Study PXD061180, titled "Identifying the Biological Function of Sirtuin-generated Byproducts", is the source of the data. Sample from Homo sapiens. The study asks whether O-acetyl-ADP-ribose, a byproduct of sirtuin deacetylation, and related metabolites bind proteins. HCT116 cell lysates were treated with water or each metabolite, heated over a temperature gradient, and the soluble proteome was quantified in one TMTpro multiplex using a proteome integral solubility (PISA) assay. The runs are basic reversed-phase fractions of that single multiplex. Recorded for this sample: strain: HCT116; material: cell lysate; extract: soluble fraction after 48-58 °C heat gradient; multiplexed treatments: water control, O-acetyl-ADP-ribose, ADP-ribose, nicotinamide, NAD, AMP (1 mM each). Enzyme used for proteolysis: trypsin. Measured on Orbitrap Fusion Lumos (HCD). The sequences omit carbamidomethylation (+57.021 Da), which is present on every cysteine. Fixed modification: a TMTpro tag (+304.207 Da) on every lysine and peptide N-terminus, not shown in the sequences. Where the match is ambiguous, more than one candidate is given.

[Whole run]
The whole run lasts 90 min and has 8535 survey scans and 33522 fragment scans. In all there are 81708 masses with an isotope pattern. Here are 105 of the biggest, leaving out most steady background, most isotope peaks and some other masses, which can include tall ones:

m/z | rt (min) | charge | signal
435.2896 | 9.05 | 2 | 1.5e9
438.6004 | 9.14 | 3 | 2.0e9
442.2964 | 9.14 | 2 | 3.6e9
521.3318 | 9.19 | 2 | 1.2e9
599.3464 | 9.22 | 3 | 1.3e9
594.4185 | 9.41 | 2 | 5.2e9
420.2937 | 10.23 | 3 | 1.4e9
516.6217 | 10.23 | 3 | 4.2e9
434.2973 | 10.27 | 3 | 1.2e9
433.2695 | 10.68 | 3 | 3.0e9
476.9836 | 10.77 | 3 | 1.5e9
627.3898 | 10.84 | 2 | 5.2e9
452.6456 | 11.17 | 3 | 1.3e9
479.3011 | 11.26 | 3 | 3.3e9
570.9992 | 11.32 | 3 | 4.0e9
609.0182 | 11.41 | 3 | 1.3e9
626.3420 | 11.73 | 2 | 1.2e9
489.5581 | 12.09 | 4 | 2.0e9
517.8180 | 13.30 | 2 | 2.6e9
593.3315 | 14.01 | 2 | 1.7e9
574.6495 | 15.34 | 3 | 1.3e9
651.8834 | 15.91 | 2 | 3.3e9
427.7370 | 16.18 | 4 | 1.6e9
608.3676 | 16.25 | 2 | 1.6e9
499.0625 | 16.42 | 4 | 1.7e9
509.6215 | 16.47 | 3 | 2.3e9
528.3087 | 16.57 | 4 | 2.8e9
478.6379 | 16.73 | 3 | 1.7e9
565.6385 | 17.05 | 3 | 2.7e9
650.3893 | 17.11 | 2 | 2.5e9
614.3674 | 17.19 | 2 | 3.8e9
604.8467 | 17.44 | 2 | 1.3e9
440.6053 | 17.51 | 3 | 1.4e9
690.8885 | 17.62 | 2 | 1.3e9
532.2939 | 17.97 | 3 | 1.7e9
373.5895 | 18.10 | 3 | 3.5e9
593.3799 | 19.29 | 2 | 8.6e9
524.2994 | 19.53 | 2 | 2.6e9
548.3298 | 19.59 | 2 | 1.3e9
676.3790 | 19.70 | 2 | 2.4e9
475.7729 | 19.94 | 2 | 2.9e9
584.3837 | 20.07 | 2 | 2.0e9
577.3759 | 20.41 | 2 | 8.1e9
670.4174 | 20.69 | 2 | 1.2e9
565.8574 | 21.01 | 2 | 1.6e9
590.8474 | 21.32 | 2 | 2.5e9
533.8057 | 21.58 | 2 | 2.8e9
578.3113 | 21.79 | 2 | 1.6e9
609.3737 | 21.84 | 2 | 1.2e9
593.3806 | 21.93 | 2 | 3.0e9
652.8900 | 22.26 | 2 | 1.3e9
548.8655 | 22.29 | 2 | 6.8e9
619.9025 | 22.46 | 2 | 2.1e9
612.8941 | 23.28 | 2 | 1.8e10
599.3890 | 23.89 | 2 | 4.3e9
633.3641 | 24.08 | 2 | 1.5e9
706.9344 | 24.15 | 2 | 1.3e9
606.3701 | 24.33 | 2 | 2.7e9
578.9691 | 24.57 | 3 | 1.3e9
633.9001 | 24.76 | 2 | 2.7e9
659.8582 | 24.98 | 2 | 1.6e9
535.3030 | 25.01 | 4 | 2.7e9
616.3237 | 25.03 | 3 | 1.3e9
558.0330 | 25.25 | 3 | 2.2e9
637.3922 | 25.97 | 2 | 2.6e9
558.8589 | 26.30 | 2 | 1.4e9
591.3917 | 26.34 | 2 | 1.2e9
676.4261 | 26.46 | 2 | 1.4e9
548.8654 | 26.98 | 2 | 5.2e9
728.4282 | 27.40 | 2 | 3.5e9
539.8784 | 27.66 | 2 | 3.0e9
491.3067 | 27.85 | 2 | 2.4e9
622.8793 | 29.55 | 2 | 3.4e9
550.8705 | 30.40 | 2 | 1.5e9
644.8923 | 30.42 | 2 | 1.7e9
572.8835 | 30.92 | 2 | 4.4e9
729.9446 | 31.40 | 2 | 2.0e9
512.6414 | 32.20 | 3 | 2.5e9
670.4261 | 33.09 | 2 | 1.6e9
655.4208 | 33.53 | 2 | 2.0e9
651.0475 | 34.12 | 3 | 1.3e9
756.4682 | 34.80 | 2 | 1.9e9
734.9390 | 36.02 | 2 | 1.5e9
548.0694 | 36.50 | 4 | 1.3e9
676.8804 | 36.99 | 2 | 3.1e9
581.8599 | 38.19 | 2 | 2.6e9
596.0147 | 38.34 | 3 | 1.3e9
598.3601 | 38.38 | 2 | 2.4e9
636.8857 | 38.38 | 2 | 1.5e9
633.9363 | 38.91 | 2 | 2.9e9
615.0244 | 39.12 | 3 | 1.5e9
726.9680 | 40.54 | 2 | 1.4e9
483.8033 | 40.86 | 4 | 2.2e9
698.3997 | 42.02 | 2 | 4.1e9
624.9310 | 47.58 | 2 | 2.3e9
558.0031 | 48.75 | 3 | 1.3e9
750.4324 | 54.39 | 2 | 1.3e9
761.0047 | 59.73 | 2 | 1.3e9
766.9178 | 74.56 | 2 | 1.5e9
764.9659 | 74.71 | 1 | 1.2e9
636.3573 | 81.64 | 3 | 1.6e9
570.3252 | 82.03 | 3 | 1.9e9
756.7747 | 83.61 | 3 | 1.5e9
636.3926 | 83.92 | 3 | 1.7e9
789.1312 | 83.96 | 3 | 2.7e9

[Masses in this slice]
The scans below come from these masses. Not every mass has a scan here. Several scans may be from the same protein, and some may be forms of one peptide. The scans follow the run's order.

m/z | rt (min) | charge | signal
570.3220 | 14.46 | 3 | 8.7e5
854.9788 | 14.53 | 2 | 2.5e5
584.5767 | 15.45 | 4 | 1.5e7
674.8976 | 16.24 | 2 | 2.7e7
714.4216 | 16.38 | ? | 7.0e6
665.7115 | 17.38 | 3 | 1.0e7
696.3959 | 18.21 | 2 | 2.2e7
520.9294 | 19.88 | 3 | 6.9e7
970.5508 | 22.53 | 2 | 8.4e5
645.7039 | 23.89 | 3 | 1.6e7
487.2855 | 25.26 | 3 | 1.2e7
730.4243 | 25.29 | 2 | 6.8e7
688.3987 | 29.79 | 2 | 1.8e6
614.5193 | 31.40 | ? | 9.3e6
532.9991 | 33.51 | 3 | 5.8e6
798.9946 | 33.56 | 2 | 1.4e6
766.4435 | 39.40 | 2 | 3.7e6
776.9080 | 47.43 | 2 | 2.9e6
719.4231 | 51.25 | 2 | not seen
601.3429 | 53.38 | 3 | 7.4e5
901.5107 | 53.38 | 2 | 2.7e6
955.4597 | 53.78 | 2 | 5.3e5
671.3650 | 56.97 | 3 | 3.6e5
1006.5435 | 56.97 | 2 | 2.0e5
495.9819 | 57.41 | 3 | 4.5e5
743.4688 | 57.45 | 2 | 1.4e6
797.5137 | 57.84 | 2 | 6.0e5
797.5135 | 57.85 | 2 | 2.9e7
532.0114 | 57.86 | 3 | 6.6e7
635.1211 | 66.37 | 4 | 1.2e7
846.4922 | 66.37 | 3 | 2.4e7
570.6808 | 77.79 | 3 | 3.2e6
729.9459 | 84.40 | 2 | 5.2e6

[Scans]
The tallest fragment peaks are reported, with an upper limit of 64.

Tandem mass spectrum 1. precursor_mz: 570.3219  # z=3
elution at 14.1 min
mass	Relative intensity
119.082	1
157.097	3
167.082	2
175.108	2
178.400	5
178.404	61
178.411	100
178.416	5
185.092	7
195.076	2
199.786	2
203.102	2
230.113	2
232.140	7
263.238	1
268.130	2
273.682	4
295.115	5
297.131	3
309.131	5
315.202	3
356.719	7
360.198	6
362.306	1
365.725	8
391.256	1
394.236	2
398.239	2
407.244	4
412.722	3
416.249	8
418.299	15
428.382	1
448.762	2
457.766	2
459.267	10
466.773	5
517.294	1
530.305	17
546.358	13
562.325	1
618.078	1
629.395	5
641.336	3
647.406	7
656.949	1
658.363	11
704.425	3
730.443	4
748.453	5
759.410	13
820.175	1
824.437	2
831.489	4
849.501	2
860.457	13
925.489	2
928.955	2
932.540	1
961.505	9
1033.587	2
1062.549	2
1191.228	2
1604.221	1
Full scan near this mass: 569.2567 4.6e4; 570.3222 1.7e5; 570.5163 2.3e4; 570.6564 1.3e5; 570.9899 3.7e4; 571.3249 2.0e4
Proposed peptides: {"IQTTTTTQAVQGR": 0.99}
Source protein: Neurobeachin (NBEA, Q8NFP9)
Annotated peaks:
- y2, 232.140
- y3, 360.198
- b1, 418.299
- y4, 459.267
- y5, 530.305
- b2, 546.358
- b3-H2O, 629.395
- y6-NH3, 641.336
- b3, 647.406
- y6, 658.363
- b4-H2O, 730.443
- b4, 748.453
- y7, 759.410
- b5-H2O, 831.489
- b5, 849.501
- y8, 860.457
- b6-H2O, 932.540
- y9, 961.505
- b7-H2O, 1033.587
- y10, 1062.549

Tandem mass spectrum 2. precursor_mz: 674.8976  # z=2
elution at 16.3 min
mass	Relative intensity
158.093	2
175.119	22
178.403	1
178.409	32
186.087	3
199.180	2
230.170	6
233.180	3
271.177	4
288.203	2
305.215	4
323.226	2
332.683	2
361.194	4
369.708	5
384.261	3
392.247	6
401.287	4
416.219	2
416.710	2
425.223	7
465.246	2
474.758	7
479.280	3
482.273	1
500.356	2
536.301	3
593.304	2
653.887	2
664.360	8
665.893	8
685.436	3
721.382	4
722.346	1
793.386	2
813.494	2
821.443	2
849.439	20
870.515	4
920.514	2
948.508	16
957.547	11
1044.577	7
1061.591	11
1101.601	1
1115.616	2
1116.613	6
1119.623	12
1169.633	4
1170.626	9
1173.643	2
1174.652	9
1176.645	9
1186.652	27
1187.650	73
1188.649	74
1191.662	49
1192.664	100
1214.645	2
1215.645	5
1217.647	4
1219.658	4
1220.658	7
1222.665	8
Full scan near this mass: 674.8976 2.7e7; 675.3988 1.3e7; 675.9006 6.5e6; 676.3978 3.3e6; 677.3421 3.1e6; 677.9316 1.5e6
Proposed peptides: {"SSGQGQVLLR": 0.99}
Source protein: Extended synaptotagmin-1 (ESYT1, Q9BSJ8)
Annotated peaks:
- y1-NH3, 158.093
- y1, 175.119
- y2-NH3, 271.177
- y2, 288.203
- whole tag, 305.215
- y3-NH3, 384.261
- b1, 392.247
- y3, 401.287
- b2, 479.280
- y4, 500.356
- b3, 536.301
- b4, 664.360
- precursor-H2O++, 665.893
- y6, 685.436
- b5, 721.382
- y7, 813.494
- a6, 821.443
- b6, 849.439
- y8, 870.515
- a7, 920.514
- b7, 948.508
- y9, 957.547
- b8, 1061.591

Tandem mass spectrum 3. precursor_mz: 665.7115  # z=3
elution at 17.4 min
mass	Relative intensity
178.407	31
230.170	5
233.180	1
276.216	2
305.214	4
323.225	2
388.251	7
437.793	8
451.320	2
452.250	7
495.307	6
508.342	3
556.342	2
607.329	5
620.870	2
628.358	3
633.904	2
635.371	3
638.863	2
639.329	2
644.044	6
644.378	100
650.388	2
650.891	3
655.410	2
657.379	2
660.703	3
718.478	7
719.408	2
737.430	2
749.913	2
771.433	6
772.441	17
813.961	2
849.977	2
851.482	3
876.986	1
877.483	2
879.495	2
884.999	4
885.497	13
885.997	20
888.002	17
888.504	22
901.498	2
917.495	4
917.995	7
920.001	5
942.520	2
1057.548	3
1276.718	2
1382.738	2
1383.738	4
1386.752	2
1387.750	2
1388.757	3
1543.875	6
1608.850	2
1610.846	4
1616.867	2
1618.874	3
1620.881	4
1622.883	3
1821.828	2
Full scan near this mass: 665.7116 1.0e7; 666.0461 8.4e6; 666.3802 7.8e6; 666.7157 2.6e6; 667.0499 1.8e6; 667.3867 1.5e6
Proposed peptides: {"M[Oxidation]PAVGTEDRPLGK": 0.99}
Source protein: Mediator of RNA polymerase II transcription subunit 13-like (MED13L, Q71F56)
Annotated peaks:
- whole tag, 305.214
- y5++, 437.793
- y1, 451.320
- b1, 452.250
- y6++, 495.307
- y2, 508.342
- b3-CH4SO, 556.342
- y9++, 638.863
- b9++, 639.329
- precursor-CH4SO+++, 644.378
- b4-CH4SO, 655.410
- y4, 718.478
- b4, 719.408
- y12++, 772.441
- b6, 877.483
- b7-CH4SO, 942.520
- b8-CH4SO, 1057.548
- y9, 1276.718
- y12, 1543.875

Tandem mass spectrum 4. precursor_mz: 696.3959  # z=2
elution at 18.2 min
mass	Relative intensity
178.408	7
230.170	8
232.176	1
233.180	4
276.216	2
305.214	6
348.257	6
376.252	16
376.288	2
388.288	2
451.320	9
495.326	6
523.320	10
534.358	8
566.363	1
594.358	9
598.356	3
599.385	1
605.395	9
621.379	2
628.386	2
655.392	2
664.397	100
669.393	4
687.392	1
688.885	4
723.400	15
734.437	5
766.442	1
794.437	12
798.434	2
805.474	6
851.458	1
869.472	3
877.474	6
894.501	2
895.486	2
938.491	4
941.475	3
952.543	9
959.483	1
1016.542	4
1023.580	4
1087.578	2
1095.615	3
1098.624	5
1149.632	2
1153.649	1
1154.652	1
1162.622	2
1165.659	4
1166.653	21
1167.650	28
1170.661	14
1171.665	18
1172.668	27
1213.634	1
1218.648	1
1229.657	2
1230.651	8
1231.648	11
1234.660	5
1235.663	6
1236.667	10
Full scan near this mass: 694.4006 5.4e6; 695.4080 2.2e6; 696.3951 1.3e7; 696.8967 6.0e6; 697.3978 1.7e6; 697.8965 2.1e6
Proposed peptides: {"AFAEAM[Oxidation]K": 0.99}
Source protein: Succinate-semialdehyde dehydrogenase, mitochondrial (ALDH5A1, P51649)
Annotated peaks:
- whole tag, 305.214
- a1, 348.257
- b1, 376.252
- y1, 451.320
- a2, 495.326
- b2, 523.320
- y2-CH4SO, 534.358
- a3, 566.363
- b3, 594.358
- y2, 598.356
- y3-CH4SO, 605.395
- precursor-CH4SO++, 664.397
- y3, 669.393
- precursor-H2O++, 687.392
- b4, 723.400
- y4-CH4SO, 734.437
- a5, 766.442
- b5, 794.437
- y4, 798.434
- y5-CH4SO, 805.474
- y5-H2O, 851.458
- y5, 869.472
- b6-CH4SO, 877.474
- b6, 941.475
- y6-CH4SO, 952.543
- y6, 1016.542

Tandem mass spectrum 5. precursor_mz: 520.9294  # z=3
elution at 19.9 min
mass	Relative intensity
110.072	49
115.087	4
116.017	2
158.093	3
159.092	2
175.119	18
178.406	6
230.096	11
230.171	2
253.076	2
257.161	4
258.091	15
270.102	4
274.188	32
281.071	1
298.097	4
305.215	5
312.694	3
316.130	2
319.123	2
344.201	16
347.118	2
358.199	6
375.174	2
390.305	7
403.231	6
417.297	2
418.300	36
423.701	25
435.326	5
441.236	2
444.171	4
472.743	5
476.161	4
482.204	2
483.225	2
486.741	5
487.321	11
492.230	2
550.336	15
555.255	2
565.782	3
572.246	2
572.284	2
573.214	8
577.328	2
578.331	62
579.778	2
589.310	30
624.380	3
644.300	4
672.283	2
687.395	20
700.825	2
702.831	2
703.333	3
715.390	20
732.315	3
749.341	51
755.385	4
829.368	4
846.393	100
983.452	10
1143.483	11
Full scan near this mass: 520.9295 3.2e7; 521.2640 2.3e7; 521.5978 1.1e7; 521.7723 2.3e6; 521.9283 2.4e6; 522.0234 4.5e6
Proposed peptides: {"LCHPCWEVR": 0.99}
Source protein: Integrator complex assembly factor BRAT1 (BRAT1, Q6PJG6)
Annotated peaks:
- immonium H, 110.072
- y1-NH3, 158.093
- immonium W, 159.092
- y1, 175.119
- internal-PC-CO, 230.096
- y2-NH3, 257.161
- internal-PC, 258.091
- internal-CH-CO, 270.102
- y2, 274.188
- internal-CH, 298.097
- whole tag, 305.215
- internal-WE, 316.130
- internal-CW-CO, 319.123
- internal-CW, 347.118
- b3++, 358.199
- y5++, 375.174
- a1, 390.305
- y3, 403.231
- b1, 418.300
- y6++, 423.701
- internal-PCW, 444.171
- internal-CWE, 476.161
- y7-H2O++, 483.225
- b5++, 486.741
- y7++, 492.230
- a2, 550.336
- y8++, 572.246
- y4-NH3, 572.284
- internal-PCWE, 573.214
- b2, 578.331
- b6++, 579.778
- y4, 589.310
- b7++, 644.300
- internal-PCWEV, 672.283
- a3, 687.395
- b3, 715.390
- y5-NH3, 732.315
- y5, 749.341
- y6-NH3, 829.368
- y6, 846.393
- y7, 983.452
- y8, 1143.483

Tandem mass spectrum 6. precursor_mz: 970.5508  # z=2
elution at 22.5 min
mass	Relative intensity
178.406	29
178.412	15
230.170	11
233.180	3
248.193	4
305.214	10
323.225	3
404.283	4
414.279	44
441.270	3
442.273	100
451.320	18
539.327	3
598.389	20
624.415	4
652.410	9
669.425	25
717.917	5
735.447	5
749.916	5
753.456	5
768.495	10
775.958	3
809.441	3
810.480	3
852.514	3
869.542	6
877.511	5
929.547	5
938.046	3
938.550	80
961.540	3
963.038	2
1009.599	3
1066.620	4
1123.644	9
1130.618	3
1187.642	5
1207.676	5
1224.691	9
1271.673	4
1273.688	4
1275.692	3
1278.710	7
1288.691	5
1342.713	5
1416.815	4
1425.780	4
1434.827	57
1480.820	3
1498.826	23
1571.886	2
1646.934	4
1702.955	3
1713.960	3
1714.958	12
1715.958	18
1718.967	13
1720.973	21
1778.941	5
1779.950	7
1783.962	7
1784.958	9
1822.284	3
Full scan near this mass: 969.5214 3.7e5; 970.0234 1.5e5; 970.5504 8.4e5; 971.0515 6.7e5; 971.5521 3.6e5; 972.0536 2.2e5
Proposed peptides: {"HPLTGGGM[Oxidation]TVAFK": 0.99}
Source protein: Squalene monooxygenase (SQLE, Q14534)
Annotated peaks:
- whole tag, 305.214
- a1, 414.279
- b1, 442.273
- y1, 451.320
- b2, 539.327
- y2, 598.389
- a3, 624.415
- b3, 652.410
- y3, 669.425
- y12-CH4SO++, 717.917
- b4-H2O, 735.447
- y12++, 749.916
- b4, 753.456
- y4, 768.495
- b5, 810.480
- y5-NH3, 852.514
- y5, 869.542
- precursor-CH4SO++, 938.550
- precursor-H2O++, 961.540
- y7-CH4SO, 1009.599
- y8-CH4SO, 1066.620
- y9-CH4SO, 1123.644
- y8, 1130.618
- y9, 1187.642
- b10-CH4SO, 1207.676
- y10-CH4SO, 1224.691
- b10, 1271.673
- b11-CH4SO, 1278.710
- y10, 1288.691
- b11, 1342.713
- b12-CH4SO, 1425.780
- y12-CH4SO, 1434.827
- y12-H2O, 1480.820
- y12, 1498.826

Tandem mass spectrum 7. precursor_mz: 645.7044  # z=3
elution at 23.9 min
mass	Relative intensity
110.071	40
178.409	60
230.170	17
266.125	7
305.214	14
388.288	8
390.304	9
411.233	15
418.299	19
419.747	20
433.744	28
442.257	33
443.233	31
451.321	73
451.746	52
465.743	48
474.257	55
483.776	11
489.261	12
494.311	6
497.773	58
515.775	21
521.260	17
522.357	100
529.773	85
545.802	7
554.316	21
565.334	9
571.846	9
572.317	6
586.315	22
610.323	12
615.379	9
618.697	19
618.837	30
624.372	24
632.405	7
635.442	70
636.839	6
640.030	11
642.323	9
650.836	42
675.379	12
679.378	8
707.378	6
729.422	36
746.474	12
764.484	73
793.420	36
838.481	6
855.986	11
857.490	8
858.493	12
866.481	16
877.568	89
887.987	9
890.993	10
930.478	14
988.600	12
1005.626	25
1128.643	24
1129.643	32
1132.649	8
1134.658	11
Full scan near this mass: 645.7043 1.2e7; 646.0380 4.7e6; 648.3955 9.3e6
Proposed peptides: {"LM[Oxidation]NNHQLELAK": 0.99}
Source protein: UDP-N-acetylglucosamine transferase subunit ALG13 (ALG13, Q9NP73)
Annotated peaks:
- immonium H, 110.071
- internal-HQ, 266.125
- whole tag, 305.214
- a1, 390.304
- b1, 418.299
- y1, 451.321
- b5++, 465.743
- y6-H2O++, 494.311
- b6-NH3++, 521.260
- y2, 522.357
- b6++, 529.773
- b2, 565.334
- y7++, 571.846
- b7++, 586.315
- b3-CH4SO, 615.379
- precursor-CH4SO+++, 624.372
- y3, 635.442
- precursor-NH3+++, 640.030
- b8-NH3++, 642.323
- b8++, 650.836
- b3, 679.378
- b9++, 707.378
- b4-CH4SO, 729.422
- y4-H2O, 746.474
- y4, 764.484
- b4, 793.420
- b5-CH4SO, 866.481
- y5, 877.568
- b5, 930.478
- y6-NH3, 988.600
- y6, 1005.626

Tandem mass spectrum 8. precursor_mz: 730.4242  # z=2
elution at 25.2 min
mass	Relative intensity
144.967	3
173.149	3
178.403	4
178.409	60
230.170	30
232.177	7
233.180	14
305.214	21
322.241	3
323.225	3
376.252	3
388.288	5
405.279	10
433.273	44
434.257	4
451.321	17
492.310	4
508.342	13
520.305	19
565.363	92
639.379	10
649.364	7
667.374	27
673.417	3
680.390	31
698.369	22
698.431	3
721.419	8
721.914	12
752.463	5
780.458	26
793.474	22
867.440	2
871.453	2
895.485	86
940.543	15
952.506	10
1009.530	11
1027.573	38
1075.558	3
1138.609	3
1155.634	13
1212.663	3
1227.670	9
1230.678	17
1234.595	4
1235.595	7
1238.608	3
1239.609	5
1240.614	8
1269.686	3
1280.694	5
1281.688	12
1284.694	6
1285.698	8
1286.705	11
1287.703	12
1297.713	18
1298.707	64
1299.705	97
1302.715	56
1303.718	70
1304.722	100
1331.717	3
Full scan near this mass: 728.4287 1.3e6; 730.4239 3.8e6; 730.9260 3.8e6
Proposed peptides: {"QSFLDGGK": 0.99}
Source protein: Torsin-1A-interacting protein 2 (TOR1AIP2, Q8NFQ8)
Annotated peaks:
- whole tag, 305.214
- a1, 405.279
- b1, 433.273
- y1, 451.321
- a2, 492.310
- y2, 508.342
- b2, 520.305
- y3, 565.363
- a3, 639.379
- b3-H2O, 649.364
- b3, 667.374
- y4, 680.390
- precursor-H2O++, 721.419
- precursor-NH3++, 721.914
- a4, 752.463
- b4, 780.458
- y5, 793.474
- b5, 895.485
- y6, 940.543
- b6, 952.506
- b7, 1009.530
- y7, 1027.573

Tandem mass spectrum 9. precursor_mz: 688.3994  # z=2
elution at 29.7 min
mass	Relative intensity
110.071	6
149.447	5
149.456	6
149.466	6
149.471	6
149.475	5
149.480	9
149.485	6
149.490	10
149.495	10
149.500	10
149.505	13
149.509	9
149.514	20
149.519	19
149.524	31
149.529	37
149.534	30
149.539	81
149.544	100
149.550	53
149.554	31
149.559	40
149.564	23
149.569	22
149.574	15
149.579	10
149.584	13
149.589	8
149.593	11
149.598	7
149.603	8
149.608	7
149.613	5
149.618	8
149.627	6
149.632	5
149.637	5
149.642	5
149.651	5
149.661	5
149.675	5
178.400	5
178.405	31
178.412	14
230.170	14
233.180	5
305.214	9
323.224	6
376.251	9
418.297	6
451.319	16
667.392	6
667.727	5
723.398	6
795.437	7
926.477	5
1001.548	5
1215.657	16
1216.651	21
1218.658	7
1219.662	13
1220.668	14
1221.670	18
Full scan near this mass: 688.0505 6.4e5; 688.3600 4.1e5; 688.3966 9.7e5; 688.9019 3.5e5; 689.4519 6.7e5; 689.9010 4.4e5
Compared with scan 4, the neutral mass is about 15.99 Da lighter. Shared peaks include scan 4's b1, b4 and y1.
Proposed peptides: {"AFAEAMK": 0.90}
Source protein: Succinate-semialdehyde dehydrogenase, mitochondrial (ALDH5A1, P51649)
Annotated peaks:
- whole tag, 305.214
- b1, 376.251
- y1, 451.319
- b4, 723.398

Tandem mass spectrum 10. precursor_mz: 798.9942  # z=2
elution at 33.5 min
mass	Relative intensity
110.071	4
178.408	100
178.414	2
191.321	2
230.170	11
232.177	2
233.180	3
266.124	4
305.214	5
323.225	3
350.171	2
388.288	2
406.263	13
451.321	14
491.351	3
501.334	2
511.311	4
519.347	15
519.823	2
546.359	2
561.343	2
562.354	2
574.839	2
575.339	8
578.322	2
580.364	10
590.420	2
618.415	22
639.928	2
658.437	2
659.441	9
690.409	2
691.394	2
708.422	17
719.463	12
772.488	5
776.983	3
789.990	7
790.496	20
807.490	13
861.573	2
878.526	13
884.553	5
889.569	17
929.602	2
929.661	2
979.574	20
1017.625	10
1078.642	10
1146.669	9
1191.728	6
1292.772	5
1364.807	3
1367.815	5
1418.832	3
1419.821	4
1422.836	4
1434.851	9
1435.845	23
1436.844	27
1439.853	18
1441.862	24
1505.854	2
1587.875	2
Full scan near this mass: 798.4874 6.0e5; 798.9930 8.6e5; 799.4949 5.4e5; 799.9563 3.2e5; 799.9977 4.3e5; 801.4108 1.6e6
Proposed peptides: {"TLVTAVQEK": 0.99}
Source protein: RWD domain-containing protein 1 (RWDD1, Q9H446)
Annotated peaks:
- whole tag, 305.214
- b1, 406.263
- y1, 451.321
- a2, 491.351
- b2-H2O, 501.334
- b2, 519.347
- y2-H2O, 562.354
- y2, 580.364
- a3, 590.420
- b3, 618.415
- y3-H2O, 690.409
- y3-NH3, 691.394
- y3, 708.422
- b4, 719.463
- b5-H2O, 772.488
- precursor-H2O++, 789.990
- b5, 790.496
- y4, 807.490
- a6, 861.573
- y5, 878.526
- b6, 889.569
- y6, 979.574
- b7, 1017.625
- y7, 1078.642
- b8, 1146.669
- y8, 1191.728

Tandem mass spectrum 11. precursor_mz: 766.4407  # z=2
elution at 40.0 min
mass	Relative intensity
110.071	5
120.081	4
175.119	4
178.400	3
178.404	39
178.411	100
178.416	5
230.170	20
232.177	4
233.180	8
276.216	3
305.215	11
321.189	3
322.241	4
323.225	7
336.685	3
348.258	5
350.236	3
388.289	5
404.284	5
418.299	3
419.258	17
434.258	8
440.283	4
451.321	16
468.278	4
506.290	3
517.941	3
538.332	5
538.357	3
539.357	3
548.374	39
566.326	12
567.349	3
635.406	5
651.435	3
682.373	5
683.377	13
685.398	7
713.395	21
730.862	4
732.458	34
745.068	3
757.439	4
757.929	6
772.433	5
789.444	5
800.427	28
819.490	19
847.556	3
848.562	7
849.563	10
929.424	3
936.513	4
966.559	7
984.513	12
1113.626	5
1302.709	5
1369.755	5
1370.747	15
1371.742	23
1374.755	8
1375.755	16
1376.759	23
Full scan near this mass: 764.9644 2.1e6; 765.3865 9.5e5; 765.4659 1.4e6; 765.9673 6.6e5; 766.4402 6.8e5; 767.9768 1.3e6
Proposed peptides: {"NFFSPSPK": 0.99}
Source protein: Negative elongation factor B (NELFB, Q8WX92)
Annotated peaks:
- immonium F, 120.081
- whole tag, 305.215
- b1, 419.258
- y1, 451.321
- a2, 538.332
- y2, 548.374
- b2, 566.326
- y3, 635.406
- a3, 685.398
- b3, 713.395
- y4, 732.458
- precursor-H2O++, 757.439
- precursor-NH3++, 757.929
- a4, 772.433
- b4, 800.427
- y5, 819.490
- y6, 966.559
- b6, 984.513
- y7, 1113.626

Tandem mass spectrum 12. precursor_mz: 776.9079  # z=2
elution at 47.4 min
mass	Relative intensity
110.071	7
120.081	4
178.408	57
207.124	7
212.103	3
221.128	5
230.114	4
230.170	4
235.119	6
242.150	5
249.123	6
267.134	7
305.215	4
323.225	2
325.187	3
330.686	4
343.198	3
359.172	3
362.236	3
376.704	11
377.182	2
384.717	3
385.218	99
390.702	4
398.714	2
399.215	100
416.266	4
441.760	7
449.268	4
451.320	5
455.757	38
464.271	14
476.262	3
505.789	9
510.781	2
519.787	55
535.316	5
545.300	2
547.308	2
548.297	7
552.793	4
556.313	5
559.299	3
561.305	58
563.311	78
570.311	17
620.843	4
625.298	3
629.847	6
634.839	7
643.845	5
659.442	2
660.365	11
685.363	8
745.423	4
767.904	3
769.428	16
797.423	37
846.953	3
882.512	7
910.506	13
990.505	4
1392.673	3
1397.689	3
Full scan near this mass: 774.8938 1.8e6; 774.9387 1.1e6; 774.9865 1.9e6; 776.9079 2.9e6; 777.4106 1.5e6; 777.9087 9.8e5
Proposed peptides: {"GSNPHLQTFTF": 0.99}
Source protein: Extended synaptotagmin-1 (ESYT1, Q9BSJ8)
Annotated peaks:
- immonium H, 110.071
- immonium F, 120.081
- internal-PH-CO, 207.124
- internal-NP, 212.103
- internal-QT, 230.114
- internal-PH, 235.119
- internal-LQ, 242.150
- y2-H2O, 249.123
- y2, 267.134
- whole tag, 305.215
- internal-LQT-H2O, 325.187
- internal-LQT, 343.198
- internal-QTF-H2O, 359.172
- b1, 362.236
- internal-QTF, 377.182
- b5-NH3++, 390.702
- b5++, 399.215
- b2, 449.268
- b6++, 455.757
- internal-PHLQ, 476.262
- b7-H2O++, 510.781
- b7++, 519.787
- a3, 535.316
- b3-H2O, 545.300
- b8-H2O++, 561.305
- b3, 563.311
- b8++, 570.311
- y5-H2O, 625.298
- b9-H2O++, 634.839
- b9++, 643.845
- b4, 660.365
- b10-H2O++, 685.363
- precursor-H2O++, 767.904
- a5, 769.428
- b5, 797.423
- a6, 882.512
- b6, 910.506
- y8, 990.505

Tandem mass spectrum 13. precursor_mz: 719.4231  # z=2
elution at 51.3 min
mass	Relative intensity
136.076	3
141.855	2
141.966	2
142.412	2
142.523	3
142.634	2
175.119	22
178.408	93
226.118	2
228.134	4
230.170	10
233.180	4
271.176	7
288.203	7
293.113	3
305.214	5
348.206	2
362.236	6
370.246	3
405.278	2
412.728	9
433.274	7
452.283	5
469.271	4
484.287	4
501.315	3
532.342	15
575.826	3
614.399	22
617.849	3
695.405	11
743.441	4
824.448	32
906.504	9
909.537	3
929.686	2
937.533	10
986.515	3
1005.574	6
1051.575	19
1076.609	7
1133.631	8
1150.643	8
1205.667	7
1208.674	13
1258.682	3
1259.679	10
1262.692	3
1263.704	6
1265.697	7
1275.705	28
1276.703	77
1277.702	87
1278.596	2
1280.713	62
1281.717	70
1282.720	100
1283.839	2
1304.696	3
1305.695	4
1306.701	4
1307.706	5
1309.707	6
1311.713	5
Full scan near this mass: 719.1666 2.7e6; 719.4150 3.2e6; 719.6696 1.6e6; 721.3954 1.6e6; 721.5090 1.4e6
Proposed peptides: {"GAVYEINVLR": 0.99}
Source protein: CUGBP Elav-like family member 1 (CELF1, Q92879)
Annotated peaks:
- immonium Y, 136.076
- y1, 175.119
- y2-NH3, 271.176
- y2, 288.203
- whole tag, 305.214
- b1, 362.236
- y3-NH3, 370.246
- a2, 405.278
- b2, 433.274
- y4-NH3, 484.287
- y4, 501.315
- b3, 532.342
- y5, 614.399
- b4, 695.405
- y6, 743.441
- b5, 824.448
- y7, 906.504
- a6, 909.537
- b6, 937.533
- y8, 1005.574
- b7, 1051.575
- y9, 1076.609
- b8, 1150.643

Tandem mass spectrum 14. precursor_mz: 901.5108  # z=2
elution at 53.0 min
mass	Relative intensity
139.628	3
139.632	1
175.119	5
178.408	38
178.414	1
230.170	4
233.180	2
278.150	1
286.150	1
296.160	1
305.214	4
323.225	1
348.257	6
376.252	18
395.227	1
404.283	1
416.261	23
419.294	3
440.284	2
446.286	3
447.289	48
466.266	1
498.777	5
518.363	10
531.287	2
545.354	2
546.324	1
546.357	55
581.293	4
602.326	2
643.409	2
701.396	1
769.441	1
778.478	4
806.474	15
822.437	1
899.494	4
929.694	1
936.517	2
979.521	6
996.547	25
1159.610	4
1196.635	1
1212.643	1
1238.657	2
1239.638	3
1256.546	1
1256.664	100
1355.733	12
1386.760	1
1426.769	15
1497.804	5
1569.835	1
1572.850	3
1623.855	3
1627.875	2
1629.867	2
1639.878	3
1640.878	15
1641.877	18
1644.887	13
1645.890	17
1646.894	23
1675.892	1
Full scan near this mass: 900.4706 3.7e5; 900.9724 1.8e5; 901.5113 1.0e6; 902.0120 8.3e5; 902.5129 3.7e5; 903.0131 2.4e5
Proposed peptides: {"AAVPYPPTVADLQR": 0.99}
Source protein: Mediator of RNA polymerase II transcription subunit 13-like (MED13L, Q71F56)
Annotated peaks:
- y1, 175.119
- internal-PPT-H2O, 278.150
- y2-NH3, 286.150
- internal-PPT, 296.160
- whole tag, 305.214
- a1, 348.257
- b1, 376.252
- internal-PPTV, 395.227
- y3, 416.261
- a2, 419.294
- b2, 447.289
- internal-PPTVA, 466.266
- y9++, 498.777
- a3, 518.363
- y4, 531.287
- b3, 546.357
- internal-PPTVAD, 581.293
- y5, 602.326
- b4, 643.409
- y6, 701.396
- a5, 778.478
- b5, 806.474
- y8, 899.494
- y9-NH3, 979.521
- y9, 996.547
- y10, 1159.610
- y11-H2O, 1238.657
- y11-NH3, 1239.638
- y11, 1256.664
- y12, 1355.733
- b11, 1386.760
- y13, 1426.769

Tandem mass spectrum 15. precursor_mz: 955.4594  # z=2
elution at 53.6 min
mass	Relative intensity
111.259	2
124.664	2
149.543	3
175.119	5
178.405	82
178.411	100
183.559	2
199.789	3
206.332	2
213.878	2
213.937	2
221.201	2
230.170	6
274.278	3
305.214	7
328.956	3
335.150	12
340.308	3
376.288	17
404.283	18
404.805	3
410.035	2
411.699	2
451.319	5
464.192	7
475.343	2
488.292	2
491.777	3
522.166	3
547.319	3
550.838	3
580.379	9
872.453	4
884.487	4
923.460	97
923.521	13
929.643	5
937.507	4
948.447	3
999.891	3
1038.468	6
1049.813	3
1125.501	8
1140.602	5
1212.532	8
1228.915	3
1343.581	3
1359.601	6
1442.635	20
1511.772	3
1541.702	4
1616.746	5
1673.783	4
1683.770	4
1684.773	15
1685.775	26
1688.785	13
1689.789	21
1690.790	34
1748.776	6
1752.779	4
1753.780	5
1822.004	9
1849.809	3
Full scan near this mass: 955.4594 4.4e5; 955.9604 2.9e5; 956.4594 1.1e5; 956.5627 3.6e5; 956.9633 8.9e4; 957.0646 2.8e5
Proposed peptides: {"VM[Oxidation]FSSFGQIEECR": 0.90}
Source protein: CUGBP Elav-like family member 1 (CELF1, Q92879)
Annotated peaks:
- y1, 175.119
- whole tag, 305.214
- y2, 335.150
- a1, 376.288
- b1, 404.283
- y3, 464.192
- b5, 872.453
- precursor-CH4SO++, 923.460
- y8, 1038.468
- y9, 1125.501
- b8-CH4SO, 1140.602
- y10, 1212.532
- y11, 1359.601
- y12-CH4SO, 1442.635
- b11-CH4SO, 1511.772

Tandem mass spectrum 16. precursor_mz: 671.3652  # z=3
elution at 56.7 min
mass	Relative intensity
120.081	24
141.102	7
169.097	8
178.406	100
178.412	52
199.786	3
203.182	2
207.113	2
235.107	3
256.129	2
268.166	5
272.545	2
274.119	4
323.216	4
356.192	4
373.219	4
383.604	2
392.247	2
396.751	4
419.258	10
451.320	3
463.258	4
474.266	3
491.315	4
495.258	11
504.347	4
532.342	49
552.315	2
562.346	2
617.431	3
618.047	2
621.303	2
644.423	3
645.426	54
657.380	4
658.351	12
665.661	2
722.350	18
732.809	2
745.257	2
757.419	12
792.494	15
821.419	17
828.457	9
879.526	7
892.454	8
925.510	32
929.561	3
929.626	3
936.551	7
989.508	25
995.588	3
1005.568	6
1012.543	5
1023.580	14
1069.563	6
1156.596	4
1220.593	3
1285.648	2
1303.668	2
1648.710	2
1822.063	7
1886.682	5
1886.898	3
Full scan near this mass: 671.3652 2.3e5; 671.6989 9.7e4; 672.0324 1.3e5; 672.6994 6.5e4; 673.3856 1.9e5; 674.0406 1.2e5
Proposed peptides: {"NLLFSGSPAVTM[Oxidation]TPTR": 0.99}
Source protein: Rho GTPase-activating protein 19 (ARHGAP19, Q14CB8)
Annotated peaks:
- immonium F, 120.081
- internal-PA-CO, 141.102
- internal-PA, 169.097
- internal-FS-CO, 207.113
- internal-FS, 235.107
- internal-SPA, 256.129
- internal-PAV, 268.166
- y3-NH3, 356.192
- y3, 373.219
- b1, 419.258
- y9-CH4SO++, 463.258
- y4, 474.266
- y9++, 495.258
- a2, 504.347
- b2, 532.342
- a3, 617.431
- y5, 621.303
- b3, 645.426
- y6-CH4SO, 658.351
- y6, 722.350
- y7-CH4SO, 757.419
- b4, 792.494
- y7, 821.419
- y8-CH4SO, 828.457
- b5, 879.526
- y8, 892.454
- y9-CH4SO, 925.510
- b6, 936.551
- y9, 989.508
- a7, 995.588
- b7-H2O, 1005.568
- y10-CH4SO, 1012.543
- b7, 1023.580
- y11-CH4SO, 1069.563
- y12-CH4SO, 1156.596
- y12, 1220.593
- y13-CH4SO, 1303.668

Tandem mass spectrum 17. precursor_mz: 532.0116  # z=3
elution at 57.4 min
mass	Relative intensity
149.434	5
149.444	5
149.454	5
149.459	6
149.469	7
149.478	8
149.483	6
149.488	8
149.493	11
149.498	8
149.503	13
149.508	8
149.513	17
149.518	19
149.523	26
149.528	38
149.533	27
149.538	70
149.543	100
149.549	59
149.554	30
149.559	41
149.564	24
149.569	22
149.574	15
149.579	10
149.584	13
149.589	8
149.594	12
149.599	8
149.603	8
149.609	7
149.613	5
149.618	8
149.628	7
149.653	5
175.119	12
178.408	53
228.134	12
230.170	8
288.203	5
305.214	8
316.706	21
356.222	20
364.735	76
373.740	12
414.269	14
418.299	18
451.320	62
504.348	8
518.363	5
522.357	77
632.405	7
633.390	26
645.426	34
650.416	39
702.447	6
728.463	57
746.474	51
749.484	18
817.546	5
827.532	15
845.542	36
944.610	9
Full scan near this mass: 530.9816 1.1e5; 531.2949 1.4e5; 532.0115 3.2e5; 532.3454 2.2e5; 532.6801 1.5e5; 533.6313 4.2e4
Proposed peptides: {"LNITVVQAK": 0.99}
Source protein: Toll-interacting protein (TOLLIP, Q9H0E2)
Annotated peaks:
- whole tag, 305.214
- b1, 418.299
- y1, 451.320
- a2, 504.348
- y2, 522.357
- y3-H2O, 632.405
- y3-NH3, 633.390
- b3, 645.426
- y3, 650.416
- b4-H2O, 728.463
- b4, 746.474
- y4, 749.484
- a5, 817.546
- b5-H2O, 827.532
- b5, 845.542
- b6, 944.610

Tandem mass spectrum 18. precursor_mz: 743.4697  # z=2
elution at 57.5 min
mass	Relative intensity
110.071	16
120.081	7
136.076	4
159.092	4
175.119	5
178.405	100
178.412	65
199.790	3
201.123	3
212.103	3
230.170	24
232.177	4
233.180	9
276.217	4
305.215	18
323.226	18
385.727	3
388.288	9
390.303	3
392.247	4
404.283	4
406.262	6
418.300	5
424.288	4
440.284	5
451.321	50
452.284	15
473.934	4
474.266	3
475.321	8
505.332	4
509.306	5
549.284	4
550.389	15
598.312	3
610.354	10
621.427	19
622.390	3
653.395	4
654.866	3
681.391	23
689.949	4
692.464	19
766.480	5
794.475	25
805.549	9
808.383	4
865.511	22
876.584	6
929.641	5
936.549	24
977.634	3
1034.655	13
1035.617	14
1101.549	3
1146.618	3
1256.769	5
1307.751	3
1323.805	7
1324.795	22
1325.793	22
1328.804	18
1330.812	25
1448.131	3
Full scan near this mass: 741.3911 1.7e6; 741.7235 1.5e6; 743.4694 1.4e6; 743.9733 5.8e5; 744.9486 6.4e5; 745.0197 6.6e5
Proposed peptides: {"FGTAIAAVK": 0.99}
Source protein: Integrin alpha-1 (ITGA1, P56199)
Annotated peaks:
- immonium F, 120.081
- whole tag, 305.215
- a1, 424.288
- y1, 451.321
- b1, 452.284
- b2, 509.306
- y2, 550.389
- b3, 610.354
- y3, 621.427
- a4, 653.395
- b4, 681.391
- y4, 692.464
- a5, 766.480
- b5, 794.475
- y5, 805.549
- b6, 865.511
- y6, 876.584
- b7, 936.549
- y7, 977.634
- y8, 1034.655
- b8, 1035.617

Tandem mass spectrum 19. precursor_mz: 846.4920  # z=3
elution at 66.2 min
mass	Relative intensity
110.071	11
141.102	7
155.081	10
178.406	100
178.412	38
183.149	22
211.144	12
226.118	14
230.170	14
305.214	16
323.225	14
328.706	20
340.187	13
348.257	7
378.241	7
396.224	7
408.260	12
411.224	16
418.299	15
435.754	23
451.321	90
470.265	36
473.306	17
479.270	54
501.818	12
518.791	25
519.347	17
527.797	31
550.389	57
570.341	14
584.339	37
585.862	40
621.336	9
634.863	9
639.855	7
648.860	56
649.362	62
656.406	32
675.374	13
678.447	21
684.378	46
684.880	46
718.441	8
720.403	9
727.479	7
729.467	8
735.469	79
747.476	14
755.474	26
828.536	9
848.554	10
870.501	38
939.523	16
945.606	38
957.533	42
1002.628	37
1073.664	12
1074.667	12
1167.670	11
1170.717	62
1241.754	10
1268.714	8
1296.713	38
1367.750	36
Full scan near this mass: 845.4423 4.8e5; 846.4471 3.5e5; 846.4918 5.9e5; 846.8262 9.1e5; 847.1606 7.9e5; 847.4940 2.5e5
Proposed peptides: {"LTHVDSPLEAPAGPLGQVK": 0.99}
Source protein: Extended synaptotagmin-1 (ESYT1, Q9BSJ8)
Annotated peaks:
- immonium H, 110.071
- internal-GP, 155.081
- internal-PL-CO, 183.149
- internal-PL, 211.144
- internal-PAG, 226.118
- whole tag, 305.214
- b3++, 328.706
- internal-PLE, 340.187
- b4++, 378.241
- internal-PLGQ, 396.224
- internal-PLEA, 411.224
- b1, 418.299
- b5++, 435.754
- y1, 451.321
- b6-H2O++, 470.265
- y6++, 473.306
- b6++, 479.270
- y7++, 501.818
- b7-H2O++, 518.791
- b2, 519.347
- b7++, 527.797
- y2, 550.389
- b8++, 584.339
- y9++, 585.862
- b9-H2O++, 639.855
- b9++, 648.860
- b9++ M+1, 649.362
- b3, 656.406
- b10-H2O++, 675.374
- y3, 678.447
- b10++, 684.378
- b10++ M+1, 684.880
- y4-NH3, 718.441
- a4, 727.479
- y4, 735.469
- b4, 755.474
- y5, 848.554
- b5, 870.501
- b6-H2O, 939.523
- y6, 945.606
- b6, 957.533
- y7, 1002.628
- y8, 1073.664
- y8 M+1, 1074.667
- b8, 1167.670
- y9, 1170.717
- y10, 1241.754
- a9, 1268.714
- b9, 1296.713
- b10, 1367.750

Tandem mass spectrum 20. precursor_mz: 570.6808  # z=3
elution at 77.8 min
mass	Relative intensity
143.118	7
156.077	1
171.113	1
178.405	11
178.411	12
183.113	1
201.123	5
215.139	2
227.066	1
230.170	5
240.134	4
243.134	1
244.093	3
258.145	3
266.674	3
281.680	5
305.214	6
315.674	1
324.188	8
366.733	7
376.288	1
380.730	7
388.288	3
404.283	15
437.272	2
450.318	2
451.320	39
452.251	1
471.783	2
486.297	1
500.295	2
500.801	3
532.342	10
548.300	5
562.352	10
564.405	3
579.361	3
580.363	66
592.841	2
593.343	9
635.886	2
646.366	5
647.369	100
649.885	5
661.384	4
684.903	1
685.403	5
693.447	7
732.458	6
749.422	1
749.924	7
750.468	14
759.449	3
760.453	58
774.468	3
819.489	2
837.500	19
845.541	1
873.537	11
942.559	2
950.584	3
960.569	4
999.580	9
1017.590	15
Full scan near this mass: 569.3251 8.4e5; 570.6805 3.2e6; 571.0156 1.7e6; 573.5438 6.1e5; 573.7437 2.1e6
Proposed peptides: {"VQDILSGIEK": 0.99}
Source protein: Fibronectin type III domain-containing protein 3B (FNDC3B, Q53EP0)
Annotated peaks:
- internal-GI-CO, 143.118
- internal-GI, 171.113
- internal-LS-H2O, 183.113
- internal-LS, 201.123
- internal-IE-CO, 215.139
- internal-LSG-H2O, 240.134
- internal-IE, 243.134
- internal-QD, 244.093
- internal-LSG, 258.145
- y2-H2O++, 281.680
- whole tag, 305.214
- y4-H2O++, 366.733
- a1, 376.288
- b1, 404.283
- y1, 451.320
- b2, 532.342
- y2-H2O, 562.352
- y2, 580.363
- b3, 647.369
- y3, 693.447
- y4-H2O, 732.458
- y4, 750.468
- b4, 760.453
- y5-H2O, 819.489
- y5, 837.500
- a5, 845.541
- b5, 873.537
- b6-H2O, 942.559
- y6, 950.584
- b6, 960.569
- b7-H2O, 999.580
- b7, 1017.590

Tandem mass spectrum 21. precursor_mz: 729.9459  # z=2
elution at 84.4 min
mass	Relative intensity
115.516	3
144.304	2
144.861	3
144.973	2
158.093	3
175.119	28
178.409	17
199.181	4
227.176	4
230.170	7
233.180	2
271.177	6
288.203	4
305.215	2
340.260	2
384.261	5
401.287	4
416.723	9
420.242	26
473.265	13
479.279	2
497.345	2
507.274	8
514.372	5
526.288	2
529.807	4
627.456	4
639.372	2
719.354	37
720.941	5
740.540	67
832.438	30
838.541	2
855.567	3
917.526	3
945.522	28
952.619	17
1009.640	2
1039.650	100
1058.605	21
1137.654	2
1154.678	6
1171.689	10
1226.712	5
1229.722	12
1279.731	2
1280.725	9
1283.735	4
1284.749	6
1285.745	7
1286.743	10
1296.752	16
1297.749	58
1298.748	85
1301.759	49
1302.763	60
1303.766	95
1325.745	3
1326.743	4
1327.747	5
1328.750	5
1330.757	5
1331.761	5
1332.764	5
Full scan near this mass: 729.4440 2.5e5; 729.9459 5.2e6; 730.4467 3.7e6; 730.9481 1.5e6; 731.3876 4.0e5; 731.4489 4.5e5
Proposed peptides: {"DSPDLLLLLR": 0.99}
Source protein: Negative elongation factor B (NELFB, Q8WX92)
Annotated peaks:
- y1-NH3, 158.093
- y1, 175.119
- internal-LL-CO, 199.181
- internal-LL, 227.176
- y2-NH3, 271.177
- y2, 288.203
- whole tag, 305.215
- internal-LLL, 340.260
- y3-NH3, 384.261
- y3, 401.287
- b1, 420.242
- a2, 479.279
- y4-NH3, 497.345
- b2, 507.274
- y4, 514.372
- y5, 627.456
- b4, 719.354
- precursor-H2O++, 720.941
- y6, 740.540
- b5, 832.438
- y7-NH3, 838.541
- y7, 855.567
- a6, 917.526
- b6, 945.522
- y8, 952.619
- y9, 1039.650
- b7, 1058.605
- b8, 1171.689

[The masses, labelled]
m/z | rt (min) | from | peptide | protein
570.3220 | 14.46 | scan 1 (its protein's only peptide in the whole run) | IQTTTTTQAVQGR | NBEA (rests on one peptide)
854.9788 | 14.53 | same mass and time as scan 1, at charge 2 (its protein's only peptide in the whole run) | IQTTTTTQAVQGR | NBEA (rests on one peptide)
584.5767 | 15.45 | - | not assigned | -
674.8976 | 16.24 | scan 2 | SSGQGQVLLR | ESYT1
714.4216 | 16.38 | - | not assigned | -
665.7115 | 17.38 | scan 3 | M[Oxidation]PAVGTEDRPLGK | MED13L
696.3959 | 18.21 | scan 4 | AFAEAM[Oxidation]K | ALDH5A1
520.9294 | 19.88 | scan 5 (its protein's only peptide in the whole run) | LCHPCWEVR | BRAT1 (rests on one peptide)
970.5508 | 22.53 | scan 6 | HPLTGGGM[Oxidation]TVAFK | SQLE
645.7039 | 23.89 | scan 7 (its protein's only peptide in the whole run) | LM[Oxidation]NNHQLELAK | ALG13 (rests on one peptide)
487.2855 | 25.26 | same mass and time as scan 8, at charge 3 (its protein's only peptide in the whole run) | QSFLDGGK | TOR1AIP2 (rests on one peptide)
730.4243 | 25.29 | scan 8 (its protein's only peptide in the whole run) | QSFLDGGK | TOR1AIP2 (rests on one peptide)
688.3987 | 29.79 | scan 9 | AFAEAMK | ALDH5A1
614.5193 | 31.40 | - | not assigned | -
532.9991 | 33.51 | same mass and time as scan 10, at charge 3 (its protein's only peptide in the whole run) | TLVTAVQEK | RWDD1 (rests on one peptide)
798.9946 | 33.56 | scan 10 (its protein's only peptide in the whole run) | TLVTAVQEK | RWDD1 (rests on one peptide)
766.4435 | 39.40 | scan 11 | NFFSPSPK | NELFB
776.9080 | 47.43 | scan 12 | GSNPHLQTFTF | ESYT1
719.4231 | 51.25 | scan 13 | GAVYEINVLR | CELF1
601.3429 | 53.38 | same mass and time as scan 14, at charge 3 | AAVPYPPTVADLQR | MED13L
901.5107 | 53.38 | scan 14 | AAVPYPPTVADLQR | MED13L
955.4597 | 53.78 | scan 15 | VM[Oxidation]FSSFGQIEECR | CELF1
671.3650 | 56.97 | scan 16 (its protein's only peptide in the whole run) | NLLFSGSPAVTM[Oxidation]TPTR | ARHGAP19 (rests on one peptide)
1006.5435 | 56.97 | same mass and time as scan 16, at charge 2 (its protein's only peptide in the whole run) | NLLFSGSPAVTM[Oxidation]TPTR | ARHGAP19 (rests on one peptide)
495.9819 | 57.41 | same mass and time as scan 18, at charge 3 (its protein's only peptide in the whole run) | FGTAIAAVK | ITGA1 (rests on one peptide)
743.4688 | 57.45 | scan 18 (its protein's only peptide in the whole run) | FGTAIAAVK | ITGA1 (rests on one peptide)
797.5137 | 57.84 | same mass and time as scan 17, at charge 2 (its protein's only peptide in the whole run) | LNITVVQAK | TOLLIP (rests on one peptide)
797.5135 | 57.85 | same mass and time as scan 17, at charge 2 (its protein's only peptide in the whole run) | LNITVVQAK | TOLLIP (rests on one peptide)
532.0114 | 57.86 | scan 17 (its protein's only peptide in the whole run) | LNITVVQAK | TOLLIP (rests on one peptide)
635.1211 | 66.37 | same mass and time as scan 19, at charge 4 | LTHVDSPLEAPAGPLGQVK | ESYT1
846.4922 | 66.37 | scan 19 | LTHVDSPLEAPAGPLGQVK | ESYT1
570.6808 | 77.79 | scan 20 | VQDILSGIEK | FNDC3B
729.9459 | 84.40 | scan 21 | DSPDLLLLLR | NELFB

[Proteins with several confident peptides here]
- Scans 2, 12 and 19: 3 peptides of Extended synaptotagmin-1 (ESYT1, Q9BSJ8). These scans cover residues 171-181, 898-907 and 958-976 of its 1104 residues.
- Scans 3 and 14: 2 peptides of Mediator of RNA polymerase II transcription subunit 13-like (MED13L, Q71F56). These scans cover residues 834-846 and 850-863 of its 2210 residues.
- Scans 11 and 21: 2 peptides of Negative elongation factor B (NELFB, Q8WX92). These scans cover residues 186-193 and 334-343 of its 580 residues.
- Scans 13 and 15: 2 peptides of CUGBP Elav-like family member 1 (CELF1, Q92879). These scans cover residues 40-49 and 126-138 of its 486 residues.